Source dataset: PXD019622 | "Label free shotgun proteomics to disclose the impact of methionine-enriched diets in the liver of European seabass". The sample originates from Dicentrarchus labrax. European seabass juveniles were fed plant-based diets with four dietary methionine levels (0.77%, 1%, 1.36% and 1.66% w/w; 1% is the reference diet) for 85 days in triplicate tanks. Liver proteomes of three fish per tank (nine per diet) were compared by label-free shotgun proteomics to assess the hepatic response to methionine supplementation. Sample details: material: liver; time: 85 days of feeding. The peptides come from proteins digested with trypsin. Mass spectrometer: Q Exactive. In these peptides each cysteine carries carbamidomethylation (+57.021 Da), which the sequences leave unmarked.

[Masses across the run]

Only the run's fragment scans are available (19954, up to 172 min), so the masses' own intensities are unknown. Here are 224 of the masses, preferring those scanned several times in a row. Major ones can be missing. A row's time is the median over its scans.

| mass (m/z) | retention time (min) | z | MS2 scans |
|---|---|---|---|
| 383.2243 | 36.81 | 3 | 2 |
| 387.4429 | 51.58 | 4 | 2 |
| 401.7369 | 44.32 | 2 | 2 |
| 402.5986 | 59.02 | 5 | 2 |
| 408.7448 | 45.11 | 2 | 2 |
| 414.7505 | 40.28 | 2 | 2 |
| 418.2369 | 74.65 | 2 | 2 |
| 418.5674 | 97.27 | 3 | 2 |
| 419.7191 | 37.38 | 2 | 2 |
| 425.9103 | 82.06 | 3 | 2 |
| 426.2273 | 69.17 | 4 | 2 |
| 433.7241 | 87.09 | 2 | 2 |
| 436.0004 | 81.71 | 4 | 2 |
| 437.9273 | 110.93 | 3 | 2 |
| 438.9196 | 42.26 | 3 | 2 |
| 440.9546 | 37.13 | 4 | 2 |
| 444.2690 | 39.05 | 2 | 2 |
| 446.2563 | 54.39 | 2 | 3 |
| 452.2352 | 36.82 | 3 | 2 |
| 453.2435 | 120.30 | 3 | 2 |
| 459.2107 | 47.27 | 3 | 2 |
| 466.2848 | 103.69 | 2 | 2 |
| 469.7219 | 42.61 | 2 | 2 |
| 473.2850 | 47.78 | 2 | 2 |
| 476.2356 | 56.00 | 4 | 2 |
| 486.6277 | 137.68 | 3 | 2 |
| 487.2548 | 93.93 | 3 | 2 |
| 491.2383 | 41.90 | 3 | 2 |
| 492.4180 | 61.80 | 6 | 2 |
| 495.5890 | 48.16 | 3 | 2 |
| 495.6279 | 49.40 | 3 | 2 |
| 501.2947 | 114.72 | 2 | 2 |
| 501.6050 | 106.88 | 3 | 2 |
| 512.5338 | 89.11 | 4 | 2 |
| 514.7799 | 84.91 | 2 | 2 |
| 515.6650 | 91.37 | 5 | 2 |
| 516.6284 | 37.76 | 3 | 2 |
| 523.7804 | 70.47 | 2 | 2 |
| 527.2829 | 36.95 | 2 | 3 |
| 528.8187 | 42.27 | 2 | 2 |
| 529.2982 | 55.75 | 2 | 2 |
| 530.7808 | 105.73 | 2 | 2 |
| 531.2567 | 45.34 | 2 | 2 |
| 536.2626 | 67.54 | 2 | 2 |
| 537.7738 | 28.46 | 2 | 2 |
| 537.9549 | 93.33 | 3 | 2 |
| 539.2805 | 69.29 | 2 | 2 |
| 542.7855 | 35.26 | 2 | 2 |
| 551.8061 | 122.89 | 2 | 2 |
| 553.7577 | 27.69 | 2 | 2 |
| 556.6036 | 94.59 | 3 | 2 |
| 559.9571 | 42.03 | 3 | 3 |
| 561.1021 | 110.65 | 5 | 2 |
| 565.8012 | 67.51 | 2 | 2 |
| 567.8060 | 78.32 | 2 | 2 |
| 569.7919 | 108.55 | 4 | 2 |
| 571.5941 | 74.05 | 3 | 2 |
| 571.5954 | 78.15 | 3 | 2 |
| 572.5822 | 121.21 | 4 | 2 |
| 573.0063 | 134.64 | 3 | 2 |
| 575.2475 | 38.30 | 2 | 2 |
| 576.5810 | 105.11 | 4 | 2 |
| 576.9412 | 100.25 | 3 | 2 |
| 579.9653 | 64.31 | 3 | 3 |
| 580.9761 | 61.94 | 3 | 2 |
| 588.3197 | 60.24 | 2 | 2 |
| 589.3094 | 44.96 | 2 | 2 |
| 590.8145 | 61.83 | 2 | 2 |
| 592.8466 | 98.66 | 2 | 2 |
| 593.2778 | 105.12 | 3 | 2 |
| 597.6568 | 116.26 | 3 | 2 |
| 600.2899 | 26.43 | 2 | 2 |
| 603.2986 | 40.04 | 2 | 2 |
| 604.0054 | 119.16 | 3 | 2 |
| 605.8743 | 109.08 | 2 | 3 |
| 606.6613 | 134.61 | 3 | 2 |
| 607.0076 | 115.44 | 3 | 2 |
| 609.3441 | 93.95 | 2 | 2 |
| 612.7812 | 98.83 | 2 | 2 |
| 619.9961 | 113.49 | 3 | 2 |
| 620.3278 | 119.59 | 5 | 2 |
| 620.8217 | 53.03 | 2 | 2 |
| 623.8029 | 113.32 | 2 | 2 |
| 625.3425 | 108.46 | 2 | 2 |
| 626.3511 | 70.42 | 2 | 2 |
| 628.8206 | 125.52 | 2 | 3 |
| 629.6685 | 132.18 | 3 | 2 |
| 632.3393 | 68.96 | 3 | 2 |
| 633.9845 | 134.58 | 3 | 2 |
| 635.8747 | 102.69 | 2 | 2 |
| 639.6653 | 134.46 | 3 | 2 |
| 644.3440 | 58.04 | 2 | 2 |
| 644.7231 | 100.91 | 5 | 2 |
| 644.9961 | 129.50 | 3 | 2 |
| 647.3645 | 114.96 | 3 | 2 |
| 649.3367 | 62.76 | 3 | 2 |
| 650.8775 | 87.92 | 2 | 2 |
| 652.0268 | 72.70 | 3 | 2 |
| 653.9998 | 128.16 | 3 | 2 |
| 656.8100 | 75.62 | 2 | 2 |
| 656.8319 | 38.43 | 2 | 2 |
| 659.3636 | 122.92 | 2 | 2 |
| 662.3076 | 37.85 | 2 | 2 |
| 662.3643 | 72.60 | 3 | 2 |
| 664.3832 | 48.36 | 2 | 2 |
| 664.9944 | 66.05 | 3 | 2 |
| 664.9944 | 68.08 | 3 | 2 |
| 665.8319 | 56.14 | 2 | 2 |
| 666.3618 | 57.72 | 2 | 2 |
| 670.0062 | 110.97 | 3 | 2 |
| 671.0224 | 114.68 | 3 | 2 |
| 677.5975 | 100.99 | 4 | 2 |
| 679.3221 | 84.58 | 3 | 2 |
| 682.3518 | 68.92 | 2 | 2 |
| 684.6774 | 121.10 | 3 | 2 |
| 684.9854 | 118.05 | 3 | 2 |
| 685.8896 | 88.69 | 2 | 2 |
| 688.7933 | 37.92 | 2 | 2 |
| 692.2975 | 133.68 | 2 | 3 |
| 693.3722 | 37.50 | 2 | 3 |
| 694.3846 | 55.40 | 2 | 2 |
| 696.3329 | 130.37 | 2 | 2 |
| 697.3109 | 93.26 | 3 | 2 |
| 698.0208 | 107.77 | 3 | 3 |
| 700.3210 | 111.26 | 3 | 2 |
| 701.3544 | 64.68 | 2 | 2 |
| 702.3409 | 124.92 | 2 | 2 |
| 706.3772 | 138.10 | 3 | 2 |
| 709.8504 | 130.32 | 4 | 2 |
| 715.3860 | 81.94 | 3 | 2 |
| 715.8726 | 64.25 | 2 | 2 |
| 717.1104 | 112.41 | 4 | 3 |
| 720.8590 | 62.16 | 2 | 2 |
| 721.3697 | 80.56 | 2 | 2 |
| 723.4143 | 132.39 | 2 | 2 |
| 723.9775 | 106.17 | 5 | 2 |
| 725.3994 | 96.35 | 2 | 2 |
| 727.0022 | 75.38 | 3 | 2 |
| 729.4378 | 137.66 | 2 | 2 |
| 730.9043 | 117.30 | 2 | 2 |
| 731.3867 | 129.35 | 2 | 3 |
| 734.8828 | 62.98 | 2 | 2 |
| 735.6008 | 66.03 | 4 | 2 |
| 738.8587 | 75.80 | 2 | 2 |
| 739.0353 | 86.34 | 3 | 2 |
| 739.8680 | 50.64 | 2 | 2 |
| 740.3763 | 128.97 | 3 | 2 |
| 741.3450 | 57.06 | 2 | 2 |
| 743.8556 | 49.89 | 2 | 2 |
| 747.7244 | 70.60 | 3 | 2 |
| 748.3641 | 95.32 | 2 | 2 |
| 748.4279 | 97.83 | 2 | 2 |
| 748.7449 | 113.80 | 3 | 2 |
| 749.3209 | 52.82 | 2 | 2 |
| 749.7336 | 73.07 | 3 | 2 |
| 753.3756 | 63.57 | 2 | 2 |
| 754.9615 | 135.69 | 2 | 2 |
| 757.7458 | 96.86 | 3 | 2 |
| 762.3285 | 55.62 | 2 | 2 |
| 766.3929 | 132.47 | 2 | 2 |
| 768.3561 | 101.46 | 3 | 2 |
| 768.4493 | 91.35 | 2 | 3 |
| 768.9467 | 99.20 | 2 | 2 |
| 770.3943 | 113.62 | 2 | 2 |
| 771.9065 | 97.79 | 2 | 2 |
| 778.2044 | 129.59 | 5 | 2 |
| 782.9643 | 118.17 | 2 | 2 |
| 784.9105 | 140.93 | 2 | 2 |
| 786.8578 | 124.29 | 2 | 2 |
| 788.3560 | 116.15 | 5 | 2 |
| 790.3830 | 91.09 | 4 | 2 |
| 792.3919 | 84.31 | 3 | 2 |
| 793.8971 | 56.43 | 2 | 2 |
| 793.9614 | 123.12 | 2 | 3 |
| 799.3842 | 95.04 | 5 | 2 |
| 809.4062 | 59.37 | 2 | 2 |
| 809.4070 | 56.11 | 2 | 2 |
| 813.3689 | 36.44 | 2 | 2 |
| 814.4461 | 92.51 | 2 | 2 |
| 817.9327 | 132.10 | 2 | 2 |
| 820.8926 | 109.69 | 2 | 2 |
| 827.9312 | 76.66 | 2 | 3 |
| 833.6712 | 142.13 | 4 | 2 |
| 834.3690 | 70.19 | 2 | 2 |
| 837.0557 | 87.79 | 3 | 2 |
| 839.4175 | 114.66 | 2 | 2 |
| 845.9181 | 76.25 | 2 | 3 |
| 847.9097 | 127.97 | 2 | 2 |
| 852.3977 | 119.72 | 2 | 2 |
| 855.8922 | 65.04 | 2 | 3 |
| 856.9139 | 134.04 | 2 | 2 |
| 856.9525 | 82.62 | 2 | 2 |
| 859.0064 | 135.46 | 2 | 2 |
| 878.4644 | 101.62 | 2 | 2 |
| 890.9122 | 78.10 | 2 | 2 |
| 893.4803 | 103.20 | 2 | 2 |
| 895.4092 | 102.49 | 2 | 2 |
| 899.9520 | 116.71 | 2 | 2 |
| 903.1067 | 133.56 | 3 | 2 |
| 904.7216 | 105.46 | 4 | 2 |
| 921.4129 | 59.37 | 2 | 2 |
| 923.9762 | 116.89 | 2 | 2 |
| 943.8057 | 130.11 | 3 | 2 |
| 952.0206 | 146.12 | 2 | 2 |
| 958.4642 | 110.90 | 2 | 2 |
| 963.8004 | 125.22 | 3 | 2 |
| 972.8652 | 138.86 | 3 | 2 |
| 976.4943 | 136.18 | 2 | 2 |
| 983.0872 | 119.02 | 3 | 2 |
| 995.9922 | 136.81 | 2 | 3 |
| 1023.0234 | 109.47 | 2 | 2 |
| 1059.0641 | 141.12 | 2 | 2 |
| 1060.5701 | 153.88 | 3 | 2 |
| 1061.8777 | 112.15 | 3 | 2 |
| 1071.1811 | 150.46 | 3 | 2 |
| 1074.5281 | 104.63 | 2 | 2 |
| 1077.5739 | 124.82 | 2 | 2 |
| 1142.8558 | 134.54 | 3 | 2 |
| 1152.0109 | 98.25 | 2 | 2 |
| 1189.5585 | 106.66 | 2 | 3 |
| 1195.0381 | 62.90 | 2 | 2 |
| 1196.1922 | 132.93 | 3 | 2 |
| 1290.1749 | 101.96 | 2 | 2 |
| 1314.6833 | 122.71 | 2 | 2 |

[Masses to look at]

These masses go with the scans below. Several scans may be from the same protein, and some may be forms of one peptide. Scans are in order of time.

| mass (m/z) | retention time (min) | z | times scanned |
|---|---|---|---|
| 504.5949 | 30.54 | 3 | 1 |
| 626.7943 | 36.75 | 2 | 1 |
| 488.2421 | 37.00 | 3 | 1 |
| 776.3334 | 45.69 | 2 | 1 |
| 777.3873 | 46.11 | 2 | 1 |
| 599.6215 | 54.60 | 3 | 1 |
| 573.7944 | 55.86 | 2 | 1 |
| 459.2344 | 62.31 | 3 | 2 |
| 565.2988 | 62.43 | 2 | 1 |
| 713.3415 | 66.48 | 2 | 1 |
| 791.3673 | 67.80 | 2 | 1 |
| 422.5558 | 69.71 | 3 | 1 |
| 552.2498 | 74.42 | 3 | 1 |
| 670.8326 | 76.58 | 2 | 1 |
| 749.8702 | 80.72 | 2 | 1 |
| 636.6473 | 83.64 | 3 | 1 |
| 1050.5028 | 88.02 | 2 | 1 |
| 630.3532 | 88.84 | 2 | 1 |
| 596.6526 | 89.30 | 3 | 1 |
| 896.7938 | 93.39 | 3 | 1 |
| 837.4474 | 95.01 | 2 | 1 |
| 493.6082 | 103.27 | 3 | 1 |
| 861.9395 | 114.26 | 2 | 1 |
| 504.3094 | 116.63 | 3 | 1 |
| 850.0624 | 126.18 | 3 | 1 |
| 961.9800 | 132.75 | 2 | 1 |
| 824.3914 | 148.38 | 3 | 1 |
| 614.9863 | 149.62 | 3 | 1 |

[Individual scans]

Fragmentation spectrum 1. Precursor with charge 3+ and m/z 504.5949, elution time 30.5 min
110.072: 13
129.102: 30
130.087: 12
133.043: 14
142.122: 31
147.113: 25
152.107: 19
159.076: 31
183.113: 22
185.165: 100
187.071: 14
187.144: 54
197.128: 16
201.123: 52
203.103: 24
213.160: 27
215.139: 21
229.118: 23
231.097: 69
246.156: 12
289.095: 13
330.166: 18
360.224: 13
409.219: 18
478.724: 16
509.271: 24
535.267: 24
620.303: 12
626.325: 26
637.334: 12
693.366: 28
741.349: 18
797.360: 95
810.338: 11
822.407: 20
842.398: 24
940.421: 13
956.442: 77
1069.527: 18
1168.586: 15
Peptide: LTEVINTDHENVK
Confidence: confident, 99%
Source protein: Glycerol-3-phosphate dehydrogenase [NAD(+)] (A0A8C4IU65)
Peak assignments: 147.113 = y1, 360.224 = y3, 626.325 = y5, 741.349 = y6, 842.398 = y7, 956.442 = y8, 478.724 = y8²⁺, 1069.527 = y9, 535.267 = y9²⁺, 1168.586 = y10, 215.139 = b2, 129.102 = y1-H2O, 130.087 = y1-NH3, 197.128 = b2-H2O, 187.144 = a2, 330.166 = int TEV, 110.072 = imm(H)

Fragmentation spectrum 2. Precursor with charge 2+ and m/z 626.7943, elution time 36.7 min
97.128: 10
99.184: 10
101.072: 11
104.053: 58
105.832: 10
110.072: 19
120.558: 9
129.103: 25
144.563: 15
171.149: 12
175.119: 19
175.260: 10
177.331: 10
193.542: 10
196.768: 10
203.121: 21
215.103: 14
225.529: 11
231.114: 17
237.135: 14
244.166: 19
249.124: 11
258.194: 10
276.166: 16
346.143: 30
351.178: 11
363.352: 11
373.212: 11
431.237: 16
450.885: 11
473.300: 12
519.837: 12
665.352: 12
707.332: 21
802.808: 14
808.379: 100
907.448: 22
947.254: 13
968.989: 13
Peptide: VDMVTGSDSVSR
Confidence: probable, 90%
Source protein: COMM domain-containing protein (commd9, A0A8P4K4G7)
Peak assignments: 175.119 = y1, 707.332 = y7, 808.379 = y8, 907.448 = y9, 215.103 = b2, 346.143 = b3, 104.053 = imm(M)

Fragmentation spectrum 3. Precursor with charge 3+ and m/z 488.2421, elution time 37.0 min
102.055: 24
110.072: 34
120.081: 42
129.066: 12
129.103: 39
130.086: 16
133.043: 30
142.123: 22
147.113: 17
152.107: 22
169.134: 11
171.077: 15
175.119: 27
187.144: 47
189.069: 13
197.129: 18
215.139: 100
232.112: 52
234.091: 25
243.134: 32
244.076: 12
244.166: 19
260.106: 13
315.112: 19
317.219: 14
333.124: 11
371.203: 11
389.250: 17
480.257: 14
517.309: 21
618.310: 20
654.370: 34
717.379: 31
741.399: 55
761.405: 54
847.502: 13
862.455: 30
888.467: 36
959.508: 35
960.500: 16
Peptide: LECTAFSHQTLR
Confidence: confident, 99%
Source protein: Fibronectin type-III domain-containing protein 3A (A0A8C4INW9)
Peak assignments: 175.119 = y1, 389.250 = y3, 517.309 = y4, 654.370 = y5, 741.399 = y6, 371.203 = y6²⁺, 888.467 = y7, 959.508 = y8, 480.257 = y8²⁺, 243.134 = b2, 215.139 = a2, 315.112 = int CTA-H2O, 333.124 = int CTA, 102.055 = imm(E), 110.072 = imm(H), 120.081 = imm(F), 133.043 = imm(C(cam))

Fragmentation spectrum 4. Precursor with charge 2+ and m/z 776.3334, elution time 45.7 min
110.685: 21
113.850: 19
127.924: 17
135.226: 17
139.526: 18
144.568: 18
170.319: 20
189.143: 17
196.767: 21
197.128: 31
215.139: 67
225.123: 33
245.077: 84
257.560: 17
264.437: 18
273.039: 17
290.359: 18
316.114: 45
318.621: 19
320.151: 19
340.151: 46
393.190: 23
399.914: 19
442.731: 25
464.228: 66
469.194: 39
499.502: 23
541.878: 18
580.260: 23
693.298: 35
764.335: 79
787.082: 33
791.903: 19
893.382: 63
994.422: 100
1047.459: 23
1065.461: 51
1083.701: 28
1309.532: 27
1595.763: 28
Peptide: ELDEATEANDAMSR
Confidence: confident, 99%
Source protein: Myosin heavy chain 11 (myh11a, A0A8C4HPL7)
Peak assignments: 393.190 = y3, 464.228 = y4, 693.298 = y6, 764.335 = y7, 893.382 = y8, 994.422 = y9, 1065.461 = y10, 1309.532 = y12, 1047.459 = y10-H2O, 225.123 = b2-H2O, 340.151 = b3-H2O, 469.194 = b4-H2O, 215.139 = a2, 245.077 = int DE, 316.114 = int DEA

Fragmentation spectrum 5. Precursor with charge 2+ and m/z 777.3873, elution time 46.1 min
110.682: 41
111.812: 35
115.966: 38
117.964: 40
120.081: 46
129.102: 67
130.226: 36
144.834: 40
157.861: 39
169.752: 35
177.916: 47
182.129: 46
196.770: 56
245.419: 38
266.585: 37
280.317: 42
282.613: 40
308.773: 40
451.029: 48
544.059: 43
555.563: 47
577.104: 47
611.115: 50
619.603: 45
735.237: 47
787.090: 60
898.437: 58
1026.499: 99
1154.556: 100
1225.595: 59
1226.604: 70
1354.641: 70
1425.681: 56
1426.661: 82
Peptide: KAEAGAGAATEFQFR
Confidence: probable, 90%
Source protein: Ribosomal protein S10 (A0A8C4E0Q4)
Peak assignments: 898.437 = y7, 1026.499 = y9, 1154.556 = y11, 1225.595 = y12, 1354.641 = y13, 1425.681 = y14, 182.129 = b2-H2O, 120.081 = imm(F), 1226.604 = y12+i

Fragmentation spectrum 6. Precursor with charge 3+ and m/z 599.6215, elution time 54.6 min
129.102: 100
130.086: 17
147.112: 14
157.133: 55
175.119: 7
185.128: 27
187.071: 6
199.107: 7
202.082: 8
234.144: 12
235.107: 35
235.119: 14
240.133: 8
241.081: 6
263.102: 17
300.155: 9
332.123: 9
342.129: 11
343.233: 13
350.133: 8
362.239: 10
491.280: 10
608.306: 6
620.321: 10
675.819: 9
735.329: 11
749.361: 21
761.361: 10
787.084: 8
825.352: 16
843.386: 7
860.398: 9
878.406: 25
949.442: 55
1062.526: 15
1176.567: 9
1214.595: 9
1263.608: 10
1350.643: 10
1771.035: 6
Peptide: IADFSSNLAEEEEKSK
Confidence: confident, 99%
Source protein: Myosin heavy chain 11 (myh11a, A0A8C4HPL7)
Peak assignments: 147.112 = y1, 234.144 = y2, 362.239 = y3, 491.280 = y4, 620.321 = y5, 749.361 = y6, 878.406 = y7, 949.442 = y8, 1062.526 = y9, 1176.567 = y10, 1263.608 = y11, 1350.643 = y12, 675.819 = y12²⁺, 185.128 = b2, 300.155 = b3, 735.329 = b7, 129.102 = y1-H2O, 130.086 = y1-NH3, 860.398 = y7-H2O, 157.133 = a2, 187.071 = int AD, 202.082 = int SN, 235.107 = int FS, 263.102 = int DF, 332.123 = int DFS-H2O, 350.133 = int DFS

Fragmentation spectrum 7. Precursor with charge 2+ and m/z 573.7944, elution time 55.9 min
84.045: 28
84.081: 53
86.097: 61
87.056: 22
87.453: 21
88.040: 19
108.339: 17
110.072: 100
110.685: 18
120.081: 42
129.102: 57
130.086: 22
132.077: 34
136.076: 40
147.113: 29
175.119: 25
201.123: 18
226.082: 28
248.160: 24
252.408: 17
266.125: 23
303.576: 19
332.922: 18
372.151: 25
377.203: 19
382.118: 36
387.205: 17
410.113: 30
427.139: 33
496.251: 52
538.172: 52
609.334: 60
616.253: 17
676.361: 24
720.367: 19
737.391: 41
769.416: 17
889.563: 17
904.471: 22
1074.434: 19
Peptide: NQEVWLETK
Confidence: confident, 99%
Source protein: Complement C1q subcomponent subunit C (C1QC, E6ZGC8)
Peak assignments: 147.113 = y1, 248.160 = y2, 377.203 = y3, 676.361 = y5, 904.471 = y7, 372.151 = b3, 129.102 = y1-H2O, 130.086 = y1-NH3, 226.082 = b2-NH3, 87.056 = a1, 84.045 = imm(E-H2O), 84.081 = imm(K-NH3), 86.097 = imm(L/I)

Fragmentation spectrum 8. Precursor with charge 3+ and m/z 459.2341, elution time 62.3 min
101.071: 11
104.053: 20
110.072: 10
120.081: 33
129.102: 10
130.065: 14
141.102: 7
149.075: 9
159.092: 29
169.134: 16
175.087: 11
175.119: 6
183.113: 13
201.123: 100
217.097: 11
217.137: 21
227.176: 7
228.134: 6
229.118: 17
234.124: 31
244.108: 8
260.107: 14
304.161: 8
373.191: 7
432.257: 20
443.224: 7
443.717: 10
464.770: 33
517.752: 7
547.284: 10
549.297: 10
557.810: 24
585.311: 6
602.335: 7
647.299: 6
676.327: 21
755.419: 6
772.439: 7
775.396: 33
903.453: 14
Peptide: DLIMQVEDERK
Confidence: confident, 99%
Source protein: Myosin heavy chain 11 (myh11a, A0A8C4HPL7)
Peak assignments: 432.257 = y3, 547.284 = y4, 676.327 = y5, 775.396 = y6, 903.453 = y7, 517.752 = y8²⁺, 229.118 = b2, 129.102 = y1-H2O, 443.224 = y7-H2O²⁺, 443.717 = y7-NH3²⁺, 201.123 = a2, 227.176 = int LI, 228.134 = int QV, 260.107 = int MQ, 373.191 = int IMQ, 101.071 = imm(Q), 104.053 = imm(M)

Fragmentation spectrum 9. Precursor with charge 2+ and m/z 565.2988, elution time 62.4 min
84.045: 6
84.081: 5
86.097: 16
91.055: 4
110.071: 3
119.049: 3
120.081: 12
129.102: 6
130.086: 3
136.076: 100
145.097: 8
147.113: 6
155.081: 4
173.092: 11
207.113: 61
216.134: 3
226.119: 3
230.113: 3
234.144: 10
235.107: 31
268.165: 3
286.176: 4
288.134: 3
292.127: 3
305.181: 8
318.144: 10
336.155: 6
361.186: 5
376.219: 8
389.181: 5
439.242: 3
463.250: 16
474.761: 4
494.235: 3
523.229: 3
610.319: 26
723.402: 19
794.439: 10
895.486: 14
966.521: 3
Peptide: LYGSVFTGASK
Confidence: confident, 99%
Source protein: Teashirt zinc finger homeobox 1 (LOC127367146, A0A8P4G430)
Peak assignments: 147.113 = y1, 234.144 = y2, 305.181 = y3, 463.250 = y5, 610.319 = y6, 129.102 = y1-H2O, 130.086 = y1-NH3, 216.134 = y2-H2O, 230.113 = int TGA, 84.081 = imm(K-NH3), 86.097 = imm(L/I), 120.081 = imm(F), 136.076 = imm(Y)

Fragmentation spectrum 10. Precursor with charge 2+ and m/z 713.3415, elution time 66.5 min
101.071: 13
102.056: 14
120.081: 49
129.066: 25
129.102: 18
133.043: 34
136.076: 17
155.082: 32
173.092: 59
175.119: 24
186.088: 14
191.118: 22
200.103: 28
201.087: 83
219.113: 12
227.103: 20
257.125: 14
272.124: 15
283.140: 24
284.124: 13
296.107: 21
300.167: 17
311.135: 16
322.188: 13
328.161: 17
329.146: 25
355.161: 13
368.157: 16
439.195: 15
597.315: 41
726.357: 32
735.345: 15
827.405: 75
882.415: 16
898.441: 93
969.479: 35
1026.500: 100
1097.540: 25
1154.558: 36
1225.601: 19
Compared with scan 5, the neutral mass is about 128.09 Da lighter. Recurring here: scan 5's y7, y9, y11 and y12.
Peptide: AEAGAGAATEFQFR
Confidence: confident, 99%
Source protein: Ribosomal protein S10 (A0A8C4E0Q4)
Peak assignments: 175.119 = y1, 322.188 = y2, 597.315 = y4, 726.357 = y5, 827.405 = y6, 898.441 = y7, 969.479 = y8, 1026.500 = y9, 1097.540 = y10, 1154.558 = y11, 1225.601 = y12, 201.087 = b2, 272.124 = b3, 329.146 = b4, 311.135 = b4-H2O, 439.195 = b6-H2O, 173.092 = a2, 129.066 = int AG, 186.088 = int GAG, 200.103 = int AGA, 257.125 = int AGAG, 101.071 = imm(Q), 102.056 = imm(E), 120.081 = imm(F)

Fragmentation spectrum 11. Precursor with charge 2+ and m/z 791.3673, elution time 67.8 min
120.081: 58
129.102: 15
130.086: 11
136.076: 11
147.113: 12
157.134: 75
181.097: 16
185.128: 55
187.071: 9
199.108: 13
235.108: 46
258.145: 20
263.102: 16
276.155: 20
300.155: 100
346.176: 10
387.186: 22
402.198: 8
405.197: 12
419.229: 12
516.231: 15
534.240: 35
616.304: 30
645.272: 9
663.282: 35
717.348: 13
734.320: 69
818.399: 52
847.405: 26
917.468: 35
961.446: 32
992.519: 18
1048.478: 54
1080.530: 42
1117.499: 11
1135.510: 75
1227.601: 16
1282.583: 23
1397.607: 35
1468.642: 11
Compared with scan 6, this peptide measures about 215.12 Da lighter. Shared peaks include scan 6's b2, b3 and y1. Shifted by that mass: that scan's y4 to 276.155 (y2 here), y5 to 405.197 (y3 here), y6 to 534.240 (y4 here), y7 to 663.282 (y5 here), y8 to 734.320 (y6 here).
Peptide: IADFSSNLAEEEEK
Confidence: confident, 99%
Source protein: Myosin heavy chain 11 (myh11a, A0A8C4HPL7)
Peak assignments: 147.113 = y1, 276.155 = y2, 405.197 = y3, 534.240 = y4, 663.282 = y5, 734.320 = y6, 847.405 = y7, 961.446 = y8, 1135.510 = y10, 1282.583 = y11, 1397.607 = y12, 1468.642 = y13, 185.128 = b2, 300.155 = b3, 129.102 = y1-H2O, 130.086 = y1-NH3, 258.145 = y2-H2O, 387.186 = y3-H2O, 516.231 = y4-H2O, 645.272 = y5-H2O, 1117.499 = y10-H2O, 157.134 = a2, 187.071 = int AD, 235.108 = int FS, 263.102 = int DF, 402.198 = int SSNL, 120.081 = imm(F)

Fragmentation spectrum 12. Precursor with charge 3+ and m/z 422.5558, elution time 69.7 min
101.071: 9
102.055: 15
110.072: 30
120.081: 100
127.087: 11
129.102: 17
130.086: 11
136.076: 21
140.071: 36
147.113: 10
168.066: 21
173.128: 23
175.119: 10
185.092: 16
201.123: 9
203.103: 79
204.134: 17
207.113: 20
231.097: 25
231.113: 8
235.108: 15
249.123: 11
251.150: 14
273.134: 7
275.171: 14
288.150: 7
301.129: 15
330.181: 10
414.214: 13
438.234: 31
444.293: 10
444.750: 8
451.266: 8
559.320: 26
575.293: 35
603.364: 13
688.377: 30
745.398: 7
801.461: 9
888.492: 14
Peptide: TEFSILHYAGK
Confidence: confident, 99%
Source protein: Myosin heavy chain 11 (myh11a, A0A8C4HPL7)
Peak assignments: 147.113 = y1, 204.134 = y2, 275.171 = y3, 438.234 = y4, 575.293 = y5, 288.150 = y5²⁺, 688.377 = y6, 801.461 = y7, 888.492 = y8, 444.750 = y8²⁺, 231.097 = b2, 129.102 = y1-H2O, 130.086 = y1-NH3, 203.103 = a2, 173.128 = int SI-CO, 201.123 = int SI, 207.113 = int FS-CO, 235.108 = int FS, 251.150 = int LH, 273.134 = int HY-CO, 301.129 = int HY, 414.214 = int LHY, 451.266 = int SILH, 102.055 = imm(E), 110.072 = imm(H), 120.081 = imm(F), 136.076 = imm(Y)

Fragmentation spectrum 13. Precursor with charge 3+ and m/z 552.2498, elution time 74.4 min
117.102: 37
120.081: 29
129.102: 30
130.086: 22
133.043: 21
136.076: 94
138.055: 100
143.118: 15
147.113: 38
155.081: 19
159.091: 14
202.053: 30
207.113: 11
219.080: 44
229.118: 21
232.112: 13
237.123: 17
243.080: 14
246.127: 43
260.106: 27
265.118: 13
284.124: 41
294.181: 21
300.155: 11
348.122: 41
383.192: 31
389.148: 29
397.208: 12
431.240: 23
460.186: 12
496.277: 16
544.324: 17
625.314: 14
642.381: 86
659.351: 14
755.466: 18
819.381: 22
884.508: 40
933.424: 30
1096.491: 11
Peptide: VCLDAYNCDLHFK
Confidence: confident, 99%
Source protein: Heterogeneous nuclear ribonucleoprotein U (hnrnpub, A0A8C4DD42)
Peak assignments: 147.113 = y1, 294.181 = y2, 431.240 = y3, 544.324 = y4, 659.351 = y5, 819.381 = y6, 933.424 = y7, 1096.491 = y8, 260.106 = b2, 129.102 = y1-H2O, 130.086 = y1-NH3, 232.112 = a2, 300.155 = int LDA, 389.148 = int CLD, 460.186 = int CLDA, 120.081 = imm(F), 133.043 = imm(C(cam)), 136.076 = imm(Y)
Probable second peptide in the scan: AM[+15.9949]ELPADVIK (2+, m/z 551.79): 219.080 = b2, 348.122 = b3, 642.381 = y6, 755.466 = y7, 884.508 = y8

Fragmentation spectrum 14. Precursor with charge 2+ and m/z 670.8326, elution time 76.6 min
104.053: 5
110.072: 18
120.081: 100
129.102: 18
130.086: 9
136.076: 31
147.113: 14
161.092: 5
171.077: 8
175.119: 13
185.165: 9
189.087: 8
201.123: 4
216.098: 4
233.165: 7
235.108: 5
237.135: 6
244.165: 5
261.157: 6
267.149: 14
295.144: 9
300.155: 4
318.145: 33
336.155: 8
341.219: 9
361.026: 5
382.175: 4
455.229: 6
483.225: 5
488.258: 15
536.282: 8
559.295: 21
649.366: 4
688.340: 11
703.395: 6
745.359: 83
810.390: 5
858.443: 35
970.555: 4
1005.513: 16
Peptide: TSFFLGEAGNAAR
Confidence: confident, 99%
Source protein: Cytokine-like nuclear factor N-PAC (glyr1, A0A8P4FWY2)
Peak assignments: 175.119 = y1, 488.258 = y5, 559.295 = y6, 688.340 = y7, 745.359 = y8, 858.443 = y9, 1005.513 = y10, 189.087 = b2, 336.155 = b3, 483.225 = b4, 171.077 = b2-H2O, 318.145 = b3-H2O, 161.092 = a2, 455.229 = a4, 233.165 = int FL-CO, 235.108 = int SF, 261.157 = int FL, 267.149 = int FF-CO, 295.144 = int FF, 300.155 = int LGE, 382.175 = int SFF, 120.081 = imm(F)

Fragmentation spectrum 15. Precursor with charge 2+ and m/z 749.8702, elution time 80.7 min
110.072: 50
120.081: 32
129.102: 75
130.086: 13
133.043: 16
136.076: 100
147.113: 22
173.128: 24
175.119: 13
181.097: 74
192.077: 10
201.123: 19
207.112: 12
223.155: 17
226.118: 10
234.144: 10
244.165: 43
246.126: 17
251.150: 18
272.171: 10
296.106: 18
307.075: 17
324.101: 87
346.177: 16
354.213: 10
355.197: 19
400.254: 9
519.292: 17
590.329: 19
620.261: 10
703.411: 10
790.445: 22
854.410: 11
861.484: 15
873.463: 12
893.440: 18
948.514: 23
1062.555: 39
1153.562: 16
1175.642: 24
Peptide: YCINSASLAFQPK
Confidence: confident, 99%
Source protein: Peptide-methionine (R)-S-oxide reductase (msrb3, A0A8P4G9N3)
Peak assignments: 147.113 = y1, 244.165 = y2, 519.292 = y4, 590.329 = y5, 703.411 = y6, 790.445 = y7, 861.484 = y8, 948.514 = y9, 1062.555 = y10, 1175.642 = y11, 324.101 = b2, 129.102 = y1-H2O, 130.086 = y1-NH3, 354.213 = y3-H2O, 355.197 = y3-NH3, 296.106 = a2, 173.128 = int SL-CO, 201.123 = int SL, 226.118 = int QP, 120.081 = imm(F), 133.043 = imm(C(cam)), 136.076 = imm(Y)

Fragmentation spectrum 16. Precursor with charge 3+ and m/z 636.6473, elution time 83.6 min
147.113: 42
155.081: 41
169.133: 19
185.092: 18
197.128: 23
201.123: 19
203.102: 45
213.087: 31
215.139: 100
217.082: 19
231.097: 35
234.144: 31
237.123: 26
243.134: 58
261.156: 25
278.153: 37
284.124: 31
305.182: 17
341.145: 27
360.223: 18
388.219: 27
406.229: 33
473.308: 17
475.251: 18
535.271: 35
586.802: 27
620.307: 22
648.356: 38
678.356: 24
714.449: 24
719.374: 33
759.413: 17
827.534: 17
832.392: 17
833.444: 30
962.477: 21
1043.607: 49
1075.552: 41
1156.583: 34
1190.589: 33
Peptide: LETDMKDLEGQIETASK
Confidence: confident, 99%
Source protein: Myosin heavy chain 11 (myh11a, A0A8C4HPL7)
Peak assignments: 147.113 = y1, 234.144 = y2, 305.182 = y3, 406.229 = y4, 535.271 = y5, 648.356 = y6, 962.477 = y9, 1075.552 = y10, 1190.589 = y11, 243.134 = b2, 388.219 = y4-H2O, 215.139 = a2, 203.102 = int ET-CO, 213.087 = int ET-H2O, 217.082 = int TD, 231.097 = int ET

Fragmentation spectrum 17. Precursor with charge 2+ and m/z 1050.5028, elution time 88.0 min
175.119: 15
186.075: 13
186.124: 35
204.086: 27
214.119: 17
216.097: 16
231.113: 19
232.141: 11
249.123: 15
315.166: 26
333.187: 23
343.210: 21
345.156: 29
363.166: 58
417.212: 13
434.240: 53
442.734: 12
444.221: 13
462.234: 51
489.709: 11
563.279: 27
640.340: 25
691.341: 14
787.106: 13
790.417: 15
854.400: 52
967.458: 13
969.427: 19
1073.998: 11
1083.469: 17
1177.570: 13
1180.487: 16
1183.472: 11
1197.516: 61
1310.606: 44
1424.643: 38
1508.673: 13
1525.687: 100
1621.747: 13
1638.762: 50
Peptide: FTNVITNINNDYQTETGR
Confidence: confident, 99%
Source protein: Complement C1q subcomponent subunit C (C1QC, E6ZGC8)
Peak assignments: 175.119 = y1, 232.141 = y2, 333.187 = y3, 563.279 = y5, 691.341 = y6, 854.400 = y7, 969.427 = y8, 1083.469 = y9, 1197.516 = y10, 1310.606 = y11, 1424.643 = y12, 1525.687 = y13, 249.123 = b2, 363.166 = b3, 462.234 = b4, 790.417 = b7, 1638.762 = b14, 1180.487 = y10-NH3, 1508.673 = y13-NH3, 231.113 = b2-H2O, 345.156 = b3-H2O, 444.221 = b4-H2O, 1621.747 = b14-NH3, 434.240 = a4, 186.124 = int NV-CO, 214.119 = int NV, 216.097 = int TN, 315.166 = int TNV

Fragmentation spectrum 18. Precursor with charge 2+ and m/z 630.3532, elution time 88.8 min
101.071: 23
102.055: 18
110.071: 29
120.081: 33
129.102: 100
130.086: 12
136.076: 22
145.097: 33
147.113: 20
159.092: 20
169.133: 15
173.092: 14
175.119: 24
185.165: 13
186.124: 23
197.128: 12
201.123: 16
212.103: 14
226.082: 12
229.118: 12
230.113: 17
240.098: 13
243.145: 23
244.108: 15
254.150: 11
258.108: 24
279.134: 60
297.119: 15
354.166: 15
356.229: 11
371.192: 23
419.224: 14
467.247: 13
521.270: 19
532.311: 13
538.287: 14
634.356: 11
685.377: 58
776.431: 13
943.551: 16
Peptide: QELLAAIGGKPY
Confidence: confident, 99%
Source protein: Coiled-coil-helix-coiled-coil-helix domain-containing protein 7 (chchd7, A0A8P4KML7)
Peak assignments: 279.134 = y2, 521.270 = y5, 634.356 = y6, 776.431 = y8, 258.108 = b2, 371.192 = b3, 240.098 = b2-H2O, 354.166 = b3-NH3, 467.247 = b4-NH3, 538.287 = b5-NH3, 101.071 = a1, 230.113 = a2, 243.145 = int GGK, 356.229 = int IGGK, 102.055 = imm(E), 136.076 = imm(Y)

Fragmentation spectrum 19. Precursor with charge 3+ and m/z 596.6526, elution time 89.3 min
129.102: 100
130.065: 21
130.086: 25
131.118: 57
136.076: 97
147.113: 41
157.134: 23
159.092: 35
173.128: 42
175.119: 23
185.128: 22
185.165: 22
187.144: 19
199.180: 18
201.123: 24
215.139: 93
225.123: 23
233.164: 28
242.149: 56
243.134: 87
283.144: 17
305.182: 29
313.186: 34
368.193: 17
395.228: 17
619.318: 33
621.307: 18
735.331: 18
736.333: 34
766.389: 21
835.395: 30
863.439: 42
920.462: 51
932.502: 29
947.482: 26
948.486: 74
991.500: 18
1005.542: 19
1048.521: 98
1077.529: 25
Peptide: IQALNSLGAGPFSHTFK
Confidence: confident, 99%
Source protein: Fibronectin type-III domain-containing protein 3A (A0A8C4INW9)
Peak assignments: 147.113 = y1, 395.228 = y3, 619.318 = y5, 766.389 = y6, 863.439 = y7, 920.462 = y8, 991.500 = y9, 1048.521 = y10, 242.149 = b2, 313.186 = b3, 129.102 = y1-H2O, 130.086 = y1-NH3, 225.123 = b2-NH3, 1005.542 = b11-NH3

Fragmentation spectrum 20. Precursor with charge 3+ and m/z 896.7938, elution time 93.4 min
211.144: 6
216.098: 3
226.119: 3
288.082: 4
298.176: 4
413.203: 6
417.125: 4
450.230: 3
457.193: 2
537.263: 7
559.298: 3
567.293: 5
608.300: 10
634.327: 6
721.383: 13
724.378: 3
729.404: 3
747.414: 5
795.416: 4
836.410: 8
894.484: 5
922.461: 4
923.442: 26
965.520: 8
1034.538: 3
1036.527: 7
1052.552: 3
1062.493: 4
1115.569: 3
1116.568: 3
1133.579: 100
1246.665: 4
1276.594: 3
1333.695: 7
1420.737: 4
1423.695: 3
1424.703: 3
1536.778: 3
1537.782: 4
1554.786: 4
Peptide: not identified

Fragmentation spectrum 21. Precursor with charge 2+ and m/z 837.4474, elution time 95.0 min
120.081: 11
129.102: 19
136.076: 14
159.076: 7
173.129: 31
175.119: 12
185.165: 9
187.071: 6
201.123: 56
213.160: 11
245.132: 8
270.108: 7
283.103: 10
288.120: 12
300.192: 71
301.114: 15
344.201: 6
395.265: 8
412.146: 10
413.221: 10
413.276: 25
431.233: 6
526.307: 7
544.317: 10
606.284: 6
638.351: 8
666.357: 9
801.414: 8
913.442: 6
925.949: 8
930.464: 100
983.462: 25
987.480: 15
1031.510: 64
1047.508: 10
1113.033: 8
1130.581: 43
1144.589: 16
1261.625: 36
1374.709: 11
Peptide: SIVIMVTPNISEQSR
Confidence: confident, 99%
Source protein: glycogenin glucosyltransferase (gyg2, A0A8C4IUG9)
Peak assignments: 175.119 = y1, 606.284 = y5, 930.464 = y8, 1031.510 = y9, 1130.581 = y10, 1261.625 = y11, 1374.709 = y12, 201.123 = b2, 300.192 = b3, 413.276 = b4, 544.317 = b5, 913.442 = y8-NH3, 395.265 = b4-H2O, 526.307 = b5-H2O, 173.129 = a2, 185.165 = int IV-CO, 213.160 = int IV, 245.132 = int IM, 344.201 = int VIM

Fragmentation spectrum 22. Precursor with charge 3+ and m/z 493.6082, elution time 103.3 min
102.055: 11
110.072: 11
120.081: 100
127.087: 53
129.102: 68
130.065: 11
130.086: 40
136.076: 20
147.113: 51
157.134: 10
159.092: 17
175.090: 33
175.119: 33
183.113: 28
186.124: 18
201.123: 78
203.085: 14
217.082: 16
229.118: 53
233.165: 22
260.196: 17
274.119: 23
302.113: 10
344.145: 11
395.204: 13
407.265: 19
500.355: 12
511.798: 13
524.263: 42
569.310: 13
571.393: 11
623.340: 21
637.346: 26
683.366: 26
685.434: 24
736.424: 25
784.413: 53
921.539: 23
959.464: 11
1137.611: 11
Peptide: IDLDTGKITDFIK
Confidence: confident, 99%
Source protein: Ribosomal protein S4 X-linked (rps4x, A0A8P4GPS9)
Peak assignments: 147.113 = y1, 260.196 = y2, 407.265 = y3, 623.340 = y5, 736.424 = y6, 921.539 = y8, 511.798 = y9²⁺, 1137.611 = y10, 569.310 = y10²⁺, 683.366 = y12²⁺, 229.118 = b2, 129.102 = y1-H2O, 130.086 = y1-NH3, 201.123 = a2, 186.124 = int GK, 217.082 = int DT, 344.145 = int DLD, 120.081 = imm(F)

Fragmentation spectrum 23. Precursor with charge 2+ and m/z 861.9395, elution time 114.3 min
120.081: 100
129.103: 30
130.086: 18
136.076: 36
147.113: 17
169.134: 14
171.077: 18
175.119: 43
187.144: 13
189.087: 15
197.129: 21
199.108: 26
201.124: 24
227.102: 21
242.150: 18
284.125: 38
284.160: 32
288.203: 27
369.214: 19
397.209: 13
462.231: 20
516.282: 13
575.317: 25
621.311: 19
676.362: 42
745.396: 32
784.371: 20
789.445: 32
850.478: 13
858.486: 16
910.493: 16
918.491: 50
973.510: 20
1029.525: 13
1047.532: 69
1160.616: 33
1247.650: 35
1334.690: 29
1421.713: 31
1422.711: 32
Peptide: STISSSLEELTLSAER
Confidence: confident, 99%
Source protein: COMM domain-containing protein 3 (COMD3, E6ZII2)
Peak assignments: 175.119 = y1, 462.231 = y4, 575.317 = y5, 789.445 = y7, 918.491 = y8, 1160.616 = y10, 1247.650 = y11, 1334.690 = y12, 1421.713 = y13, 189.087 = b2, 1047.532 = b10, 171.077 = b2-H2O, 284.160 = b3-H2O, 201.124 = int IS, 1422.711 = y13+i

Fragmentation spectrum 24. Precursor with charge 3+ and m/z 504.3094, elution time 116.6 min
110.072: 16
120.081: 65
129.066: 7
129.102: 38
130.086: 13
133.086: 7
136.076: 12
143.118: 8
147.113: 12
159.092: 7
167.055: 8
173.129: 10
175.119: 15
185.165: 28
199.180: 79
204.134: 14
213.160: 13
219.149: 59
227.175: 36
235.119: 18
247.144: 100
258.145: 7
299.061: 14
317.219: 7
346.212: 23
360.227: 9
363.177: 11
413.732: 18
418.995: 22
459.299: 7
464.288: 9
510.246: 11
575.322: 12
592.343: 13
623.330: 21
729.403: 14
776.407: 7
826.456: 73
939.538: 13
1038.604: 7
Peptide: ILVFVIPHQFIGK
Confidence: confident, 99%
Source protein: Glycerol-3-phosphate dehydrogenase [NAD(+)] (A0A8C4IU65)
Peak assignments: 147.113 = y1, 204.134 = y2, 317.219 = y3, 464.288 = y4, 592.343 = y5, 729.403 = y6, 826.456 = y7, 413.732 = y7²⁺, 939.538 = y8, 1038.604 = y9, 227.175 = b2, 129.102 = y1-H2O, 130.086 = y1-NH3, 575.322 = y5-NH3, 199.180 = a2, 185.165 = int LV-CO, 213.160 = int LV, 219.149 = int VF-CO, 235.119 = int PH, 247.144 = int VF, 346.212 = int VFV, 360.227 = int LVF, 363.177 = int PHQ, 459.299 = int LVFV, 510.246 = int PHQF, 623.330 = int PHQFI, 110.072 = imm(H), 120.081 = imm(F)

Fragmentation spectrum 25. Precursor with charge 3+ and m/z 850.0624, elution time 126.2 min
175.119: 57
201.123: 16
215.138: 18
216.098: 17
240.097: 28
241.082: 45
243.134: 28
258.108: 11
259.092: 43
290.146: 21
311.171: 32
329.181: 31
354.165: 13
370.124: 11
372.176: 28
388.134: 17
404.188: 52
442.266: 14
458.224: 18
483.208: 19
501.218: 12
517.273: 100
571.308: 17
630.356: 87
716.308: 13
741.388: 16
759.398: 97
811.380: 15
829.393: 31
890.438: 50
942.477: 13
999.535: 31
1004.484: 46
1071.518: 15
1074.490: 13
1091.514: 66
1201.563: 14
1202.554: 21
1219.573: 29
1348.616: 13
Peptide: ISQLEEELEEEQSNMEILNDR
Confidence: confident, 99%
Source protein: Myosin heavy chain 11 (myh11a, A0A8C4HPL7)
Peak assignments: 175.119 = y1, 290.146 = y2, 404.188 = y3, 517.273 = y4, 630.356 = y5, 759.398 = y6, 890.438 = y7, 1004.484 = y8, 1091.514 = y9, 1219.573 = y10, 1348.616 = y11, 201.123 = b2, 329.181 = b3, 442.266 = b4, 571.308 = b5, 829.393 = b7, 942.477 = b8, 1071.518 = b9, 741.388 = y6-H2O, 1074.490 = y9-NH3, 1201.563 = y10-H2O, 1202.554 = y10-NH3, 311.171 = b3-H2O, 811.380 = b7-H2O, 215.138 = int LE-CO, 216.098 = int SQ, 240.097 = int EQ-H2O, 241.082 = int EE-H2O, 243.134 = int LE, 258.108 = int EQ, 259.092 = int EE, 354.165 = int LEE-H2O, 370.124 = int EEE-H2O, 372.176 = int LEE, 388.134 = int EEE, 458.224 = int SQLE, 501.218 = int LEEE

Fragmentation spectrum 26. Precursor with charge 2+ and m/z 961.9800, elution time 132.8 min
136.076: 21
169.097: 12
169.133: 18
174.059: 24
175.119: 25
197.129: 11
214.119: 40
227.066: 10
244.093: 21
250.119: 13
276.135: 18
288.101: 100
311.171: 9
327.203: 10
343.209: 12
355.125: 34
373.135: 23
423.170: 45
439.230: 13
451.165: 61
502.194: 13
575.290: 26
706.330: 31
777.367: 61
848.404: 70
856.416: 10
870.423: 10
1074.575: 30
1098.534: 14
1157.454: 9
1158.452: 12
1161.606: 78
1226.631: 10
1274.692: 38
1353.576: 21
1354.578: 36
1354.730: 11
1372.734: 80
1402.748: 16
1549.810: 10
Peptide: no reliable match

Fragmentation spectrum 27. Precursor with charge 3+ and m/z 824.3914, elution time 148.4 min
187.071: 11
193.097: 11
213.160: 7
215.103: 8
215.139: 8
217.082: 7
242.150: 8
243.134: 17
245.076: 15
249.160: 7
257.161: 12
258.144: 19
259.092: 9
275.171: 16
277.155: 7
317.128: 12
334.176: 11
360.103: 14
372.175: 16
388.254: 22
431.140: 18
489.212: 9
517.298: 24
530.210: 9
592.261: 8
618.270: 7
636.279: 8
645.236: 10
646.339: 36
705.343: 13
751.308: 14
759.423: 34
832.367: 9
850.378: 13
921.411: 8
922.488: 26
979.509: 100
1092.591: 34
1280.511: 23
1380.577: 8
Peptide: MGQTAFDVADEDVLGYLEELQK
Confidence: confident, 99%
Source protein: Protein phosphatase 1 regulatory subunit (ppp1r12a, A0A8P4G118)
Peak assignments: 275.171 = y2, 388.254 = y3, 517.298 = y4, 646.339 = y5, 759.423 = y6, 922.488 = y7, 979.509 = y8, 1092.591 = y9, 317.128 = b3, 489.212 = b5, 636.279 = b6, 751.308 = b7, 850.378 = b8, 921.411 = b9, 1280.511 = b12, 257.161 = y2-H2O, 258.144 = y2-NH3, 618.270 = b6-H2O, 832.367 = b8-H2O, 187.071 = int AD, 213.160 = int VL, 215.103 = int DV, 215.139 = int LE-CO, 217.082 = int DE-CO, 242.150 = int LQ, 243.134 = int LE, 245.076 = int DE, 249.160 = int YL-CO, 259.092 = int EE, 277.155 = int YL, 334.176 = int LGY, 360.103 = int DED, 372.175 = int LEE, 431.140 = int ADED

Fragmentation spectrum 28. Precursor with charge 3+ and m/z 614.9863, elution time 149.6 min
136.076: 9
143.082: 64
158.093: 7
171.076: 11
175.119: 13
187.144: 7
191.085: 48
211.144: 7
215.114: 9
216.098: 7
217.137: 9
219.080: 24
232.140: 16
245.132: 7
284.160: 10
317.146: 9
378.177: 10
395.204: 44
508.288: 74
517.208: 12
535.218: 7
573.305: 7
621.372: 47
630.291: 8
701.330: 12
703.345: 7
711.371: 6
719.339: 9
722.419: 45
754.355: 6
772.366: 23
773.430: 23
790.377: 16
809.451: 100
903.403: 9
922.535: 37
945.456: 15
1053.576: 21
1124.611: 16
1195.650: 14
Peptide: SMTSGAIAAMLSTILYGR
Confidence: confident, 99%
Source protein: Proteasome subunit beta (beta 1, A0A455ZB90)
Peak assignments: 175.119 = y1, 232.140 = y2, 395.204 = y3, 508.288 = y4, 621.372 = y5, 722.419 = y6, 809.451 = y7, 922.535 = y8, 1053.576 = y9, 1124.611 = y10, 1195.650 = y11, 219.080 = b2, 535.218 = b6, 719.339 = b8, 790.377 = b9, 158.093 = y1-NH3, 215.114 = y2-NH3, 378.177 = y3-NH3, 517.208 = b6-H2O, 630.291 = b7-H2O, 701.330 = b8-H2O, 772.366 = b9-H2O, 903.403 = b10-H2O, 191.085 = a2, 143.082 = int AA, 216.098 = int SGA, 217.137 = int ML-CO, 245.132 = int ML, 317.146 = int TSGA, 136.076 = imm(Y)

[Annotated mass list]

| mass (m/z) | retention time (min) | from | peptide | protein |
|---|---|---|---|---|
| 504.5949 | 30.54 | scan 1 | LTEVINTDHENVK | Glycerol-3-phosphate dehydrogenase [NAD(+)] (A0A8C4IU65) |
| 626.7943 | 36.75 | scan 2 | VDMVTGSDSVSR | commd9 |
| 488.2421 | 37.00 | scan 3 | LECTAFSHQTLR | Fibronectin type-III domain-containing protein 3A (A0A8C4INW9) |
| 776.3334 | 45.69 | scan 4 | ELDEATEANDAMSR | myh11a |
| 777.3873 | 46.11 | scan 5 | KAEAGAGAATEFQFR | Ribosomal protein S10 (A0A8C4E0Q4) |
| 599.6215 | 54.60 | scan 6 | IADFSSNLAEEEEKSK | myh11a |
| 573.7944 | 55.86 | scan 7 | NQEVWLETK | C1QC |
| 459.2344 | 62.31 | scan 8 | DLIMQVEDERK | myh11a |
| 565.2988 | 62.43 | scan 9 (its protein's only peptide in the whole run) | LYGSVFTGASK | Teashirt zinc finger homeobox 1 (A0A8P4G430) (rests on one peptide) |
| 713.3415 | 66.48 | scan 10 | AEAGAGAATEFQFR | Ribosomal protein S10 (A0A8C4E0Q4) |
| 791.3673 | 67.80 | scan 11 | IADFSSNLAEEEEK | myh11a |
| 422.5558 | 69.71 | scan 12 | TEFSILHYAGK | myh11a |
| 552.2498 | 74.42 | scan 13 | VCLDAYNCDLHFK | hnrnpub |
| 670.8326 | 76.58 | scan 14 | TSFFLGEAGNAAR | glyr1 |
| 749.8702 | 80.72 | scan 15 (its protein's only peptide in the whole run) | YCINSASLAFQPK | msrb3 (rests on one peptide) |
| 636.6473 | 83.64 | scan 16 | LETDMKDLEGQIETASK | myh11a |
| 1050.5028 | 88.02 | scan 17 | FTNVITNINNDYQTETGR | C1QC |
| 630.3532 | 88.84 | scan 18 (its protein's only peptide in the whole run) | QELLAAIGGKPY | chchd7 (rests on one peptide) |
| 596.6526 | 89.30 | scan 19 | IQALNSLGAGPFSHTFK | Fibronectin type-III domain-containing protein 3A (A0A8C4INW9) |
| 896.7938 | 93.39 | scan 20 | unknown | - |
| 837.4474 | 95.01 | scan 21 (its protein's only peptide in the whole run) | SIVIMVTPNISEQSR | gyg2 (rests on one peptide) |
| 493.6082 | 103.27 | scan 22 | IDLDTGKITDFIK | rps4x |
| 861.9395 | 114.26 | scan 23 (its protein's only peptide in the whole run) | STISSSLEELTLSAER | COMD3 (rests on one peptide) |
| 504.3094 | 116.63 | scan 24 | ILVFVIPHQFIGK | Glycerol-3-phosphate dehydrogenase [NAD(+)] (A0A8C4IU65) |
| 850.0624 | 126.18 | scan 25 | ISQLEEELEEEQSNMEILNDR | myh11a |
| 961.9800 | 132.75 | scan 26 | unknown | - |
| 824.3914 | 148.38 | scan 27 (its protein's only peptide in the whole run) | MGQTAFDVADEDVLGYLEELQK | ppp1r12a (rests on one peptide) |
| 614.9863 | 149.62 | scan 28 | SMTSGAIAAMLSTILYGR | beta 1 |

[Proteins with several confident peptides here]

- Scans 1 and 24: 2 peptides of Glycerol-3-phosphate dehydrogenase [NAD(+)] (A0A8C4IU65). These scans cover residues 107-119 and 145-157 of its 406 residues.
- Scans 3 and 19: 2 peptides of Fibronectin type-III domain-containing protein 3A (A0A8C4INW9). These scans cover residues 936-952 and 965-976 of its 1208 residues.
- Scans 4, 6, 8, 11, 12, 16 and 25: 7 peptides of Myosin heavy chain 11 (myh11a, A0A8C4HPL7). These scans cover residues 580-590, 1015-1030, 1629-1645, 1745-1765, 1860-1870 and 1913-1926 of its 1943 residues.
- Scans 5 and 10: 2 peptides of Ribosomal protein S10 (A0A8C4E0Q4). These scans cover residues 210-224 of its 236 residues.
- Scans 7 and 17: 2 peptides of Complement C1q subcomponent subunit C (C1QC, E6ZGC8). These scans cover residues 155-172 and 229-237 of its 260 residues.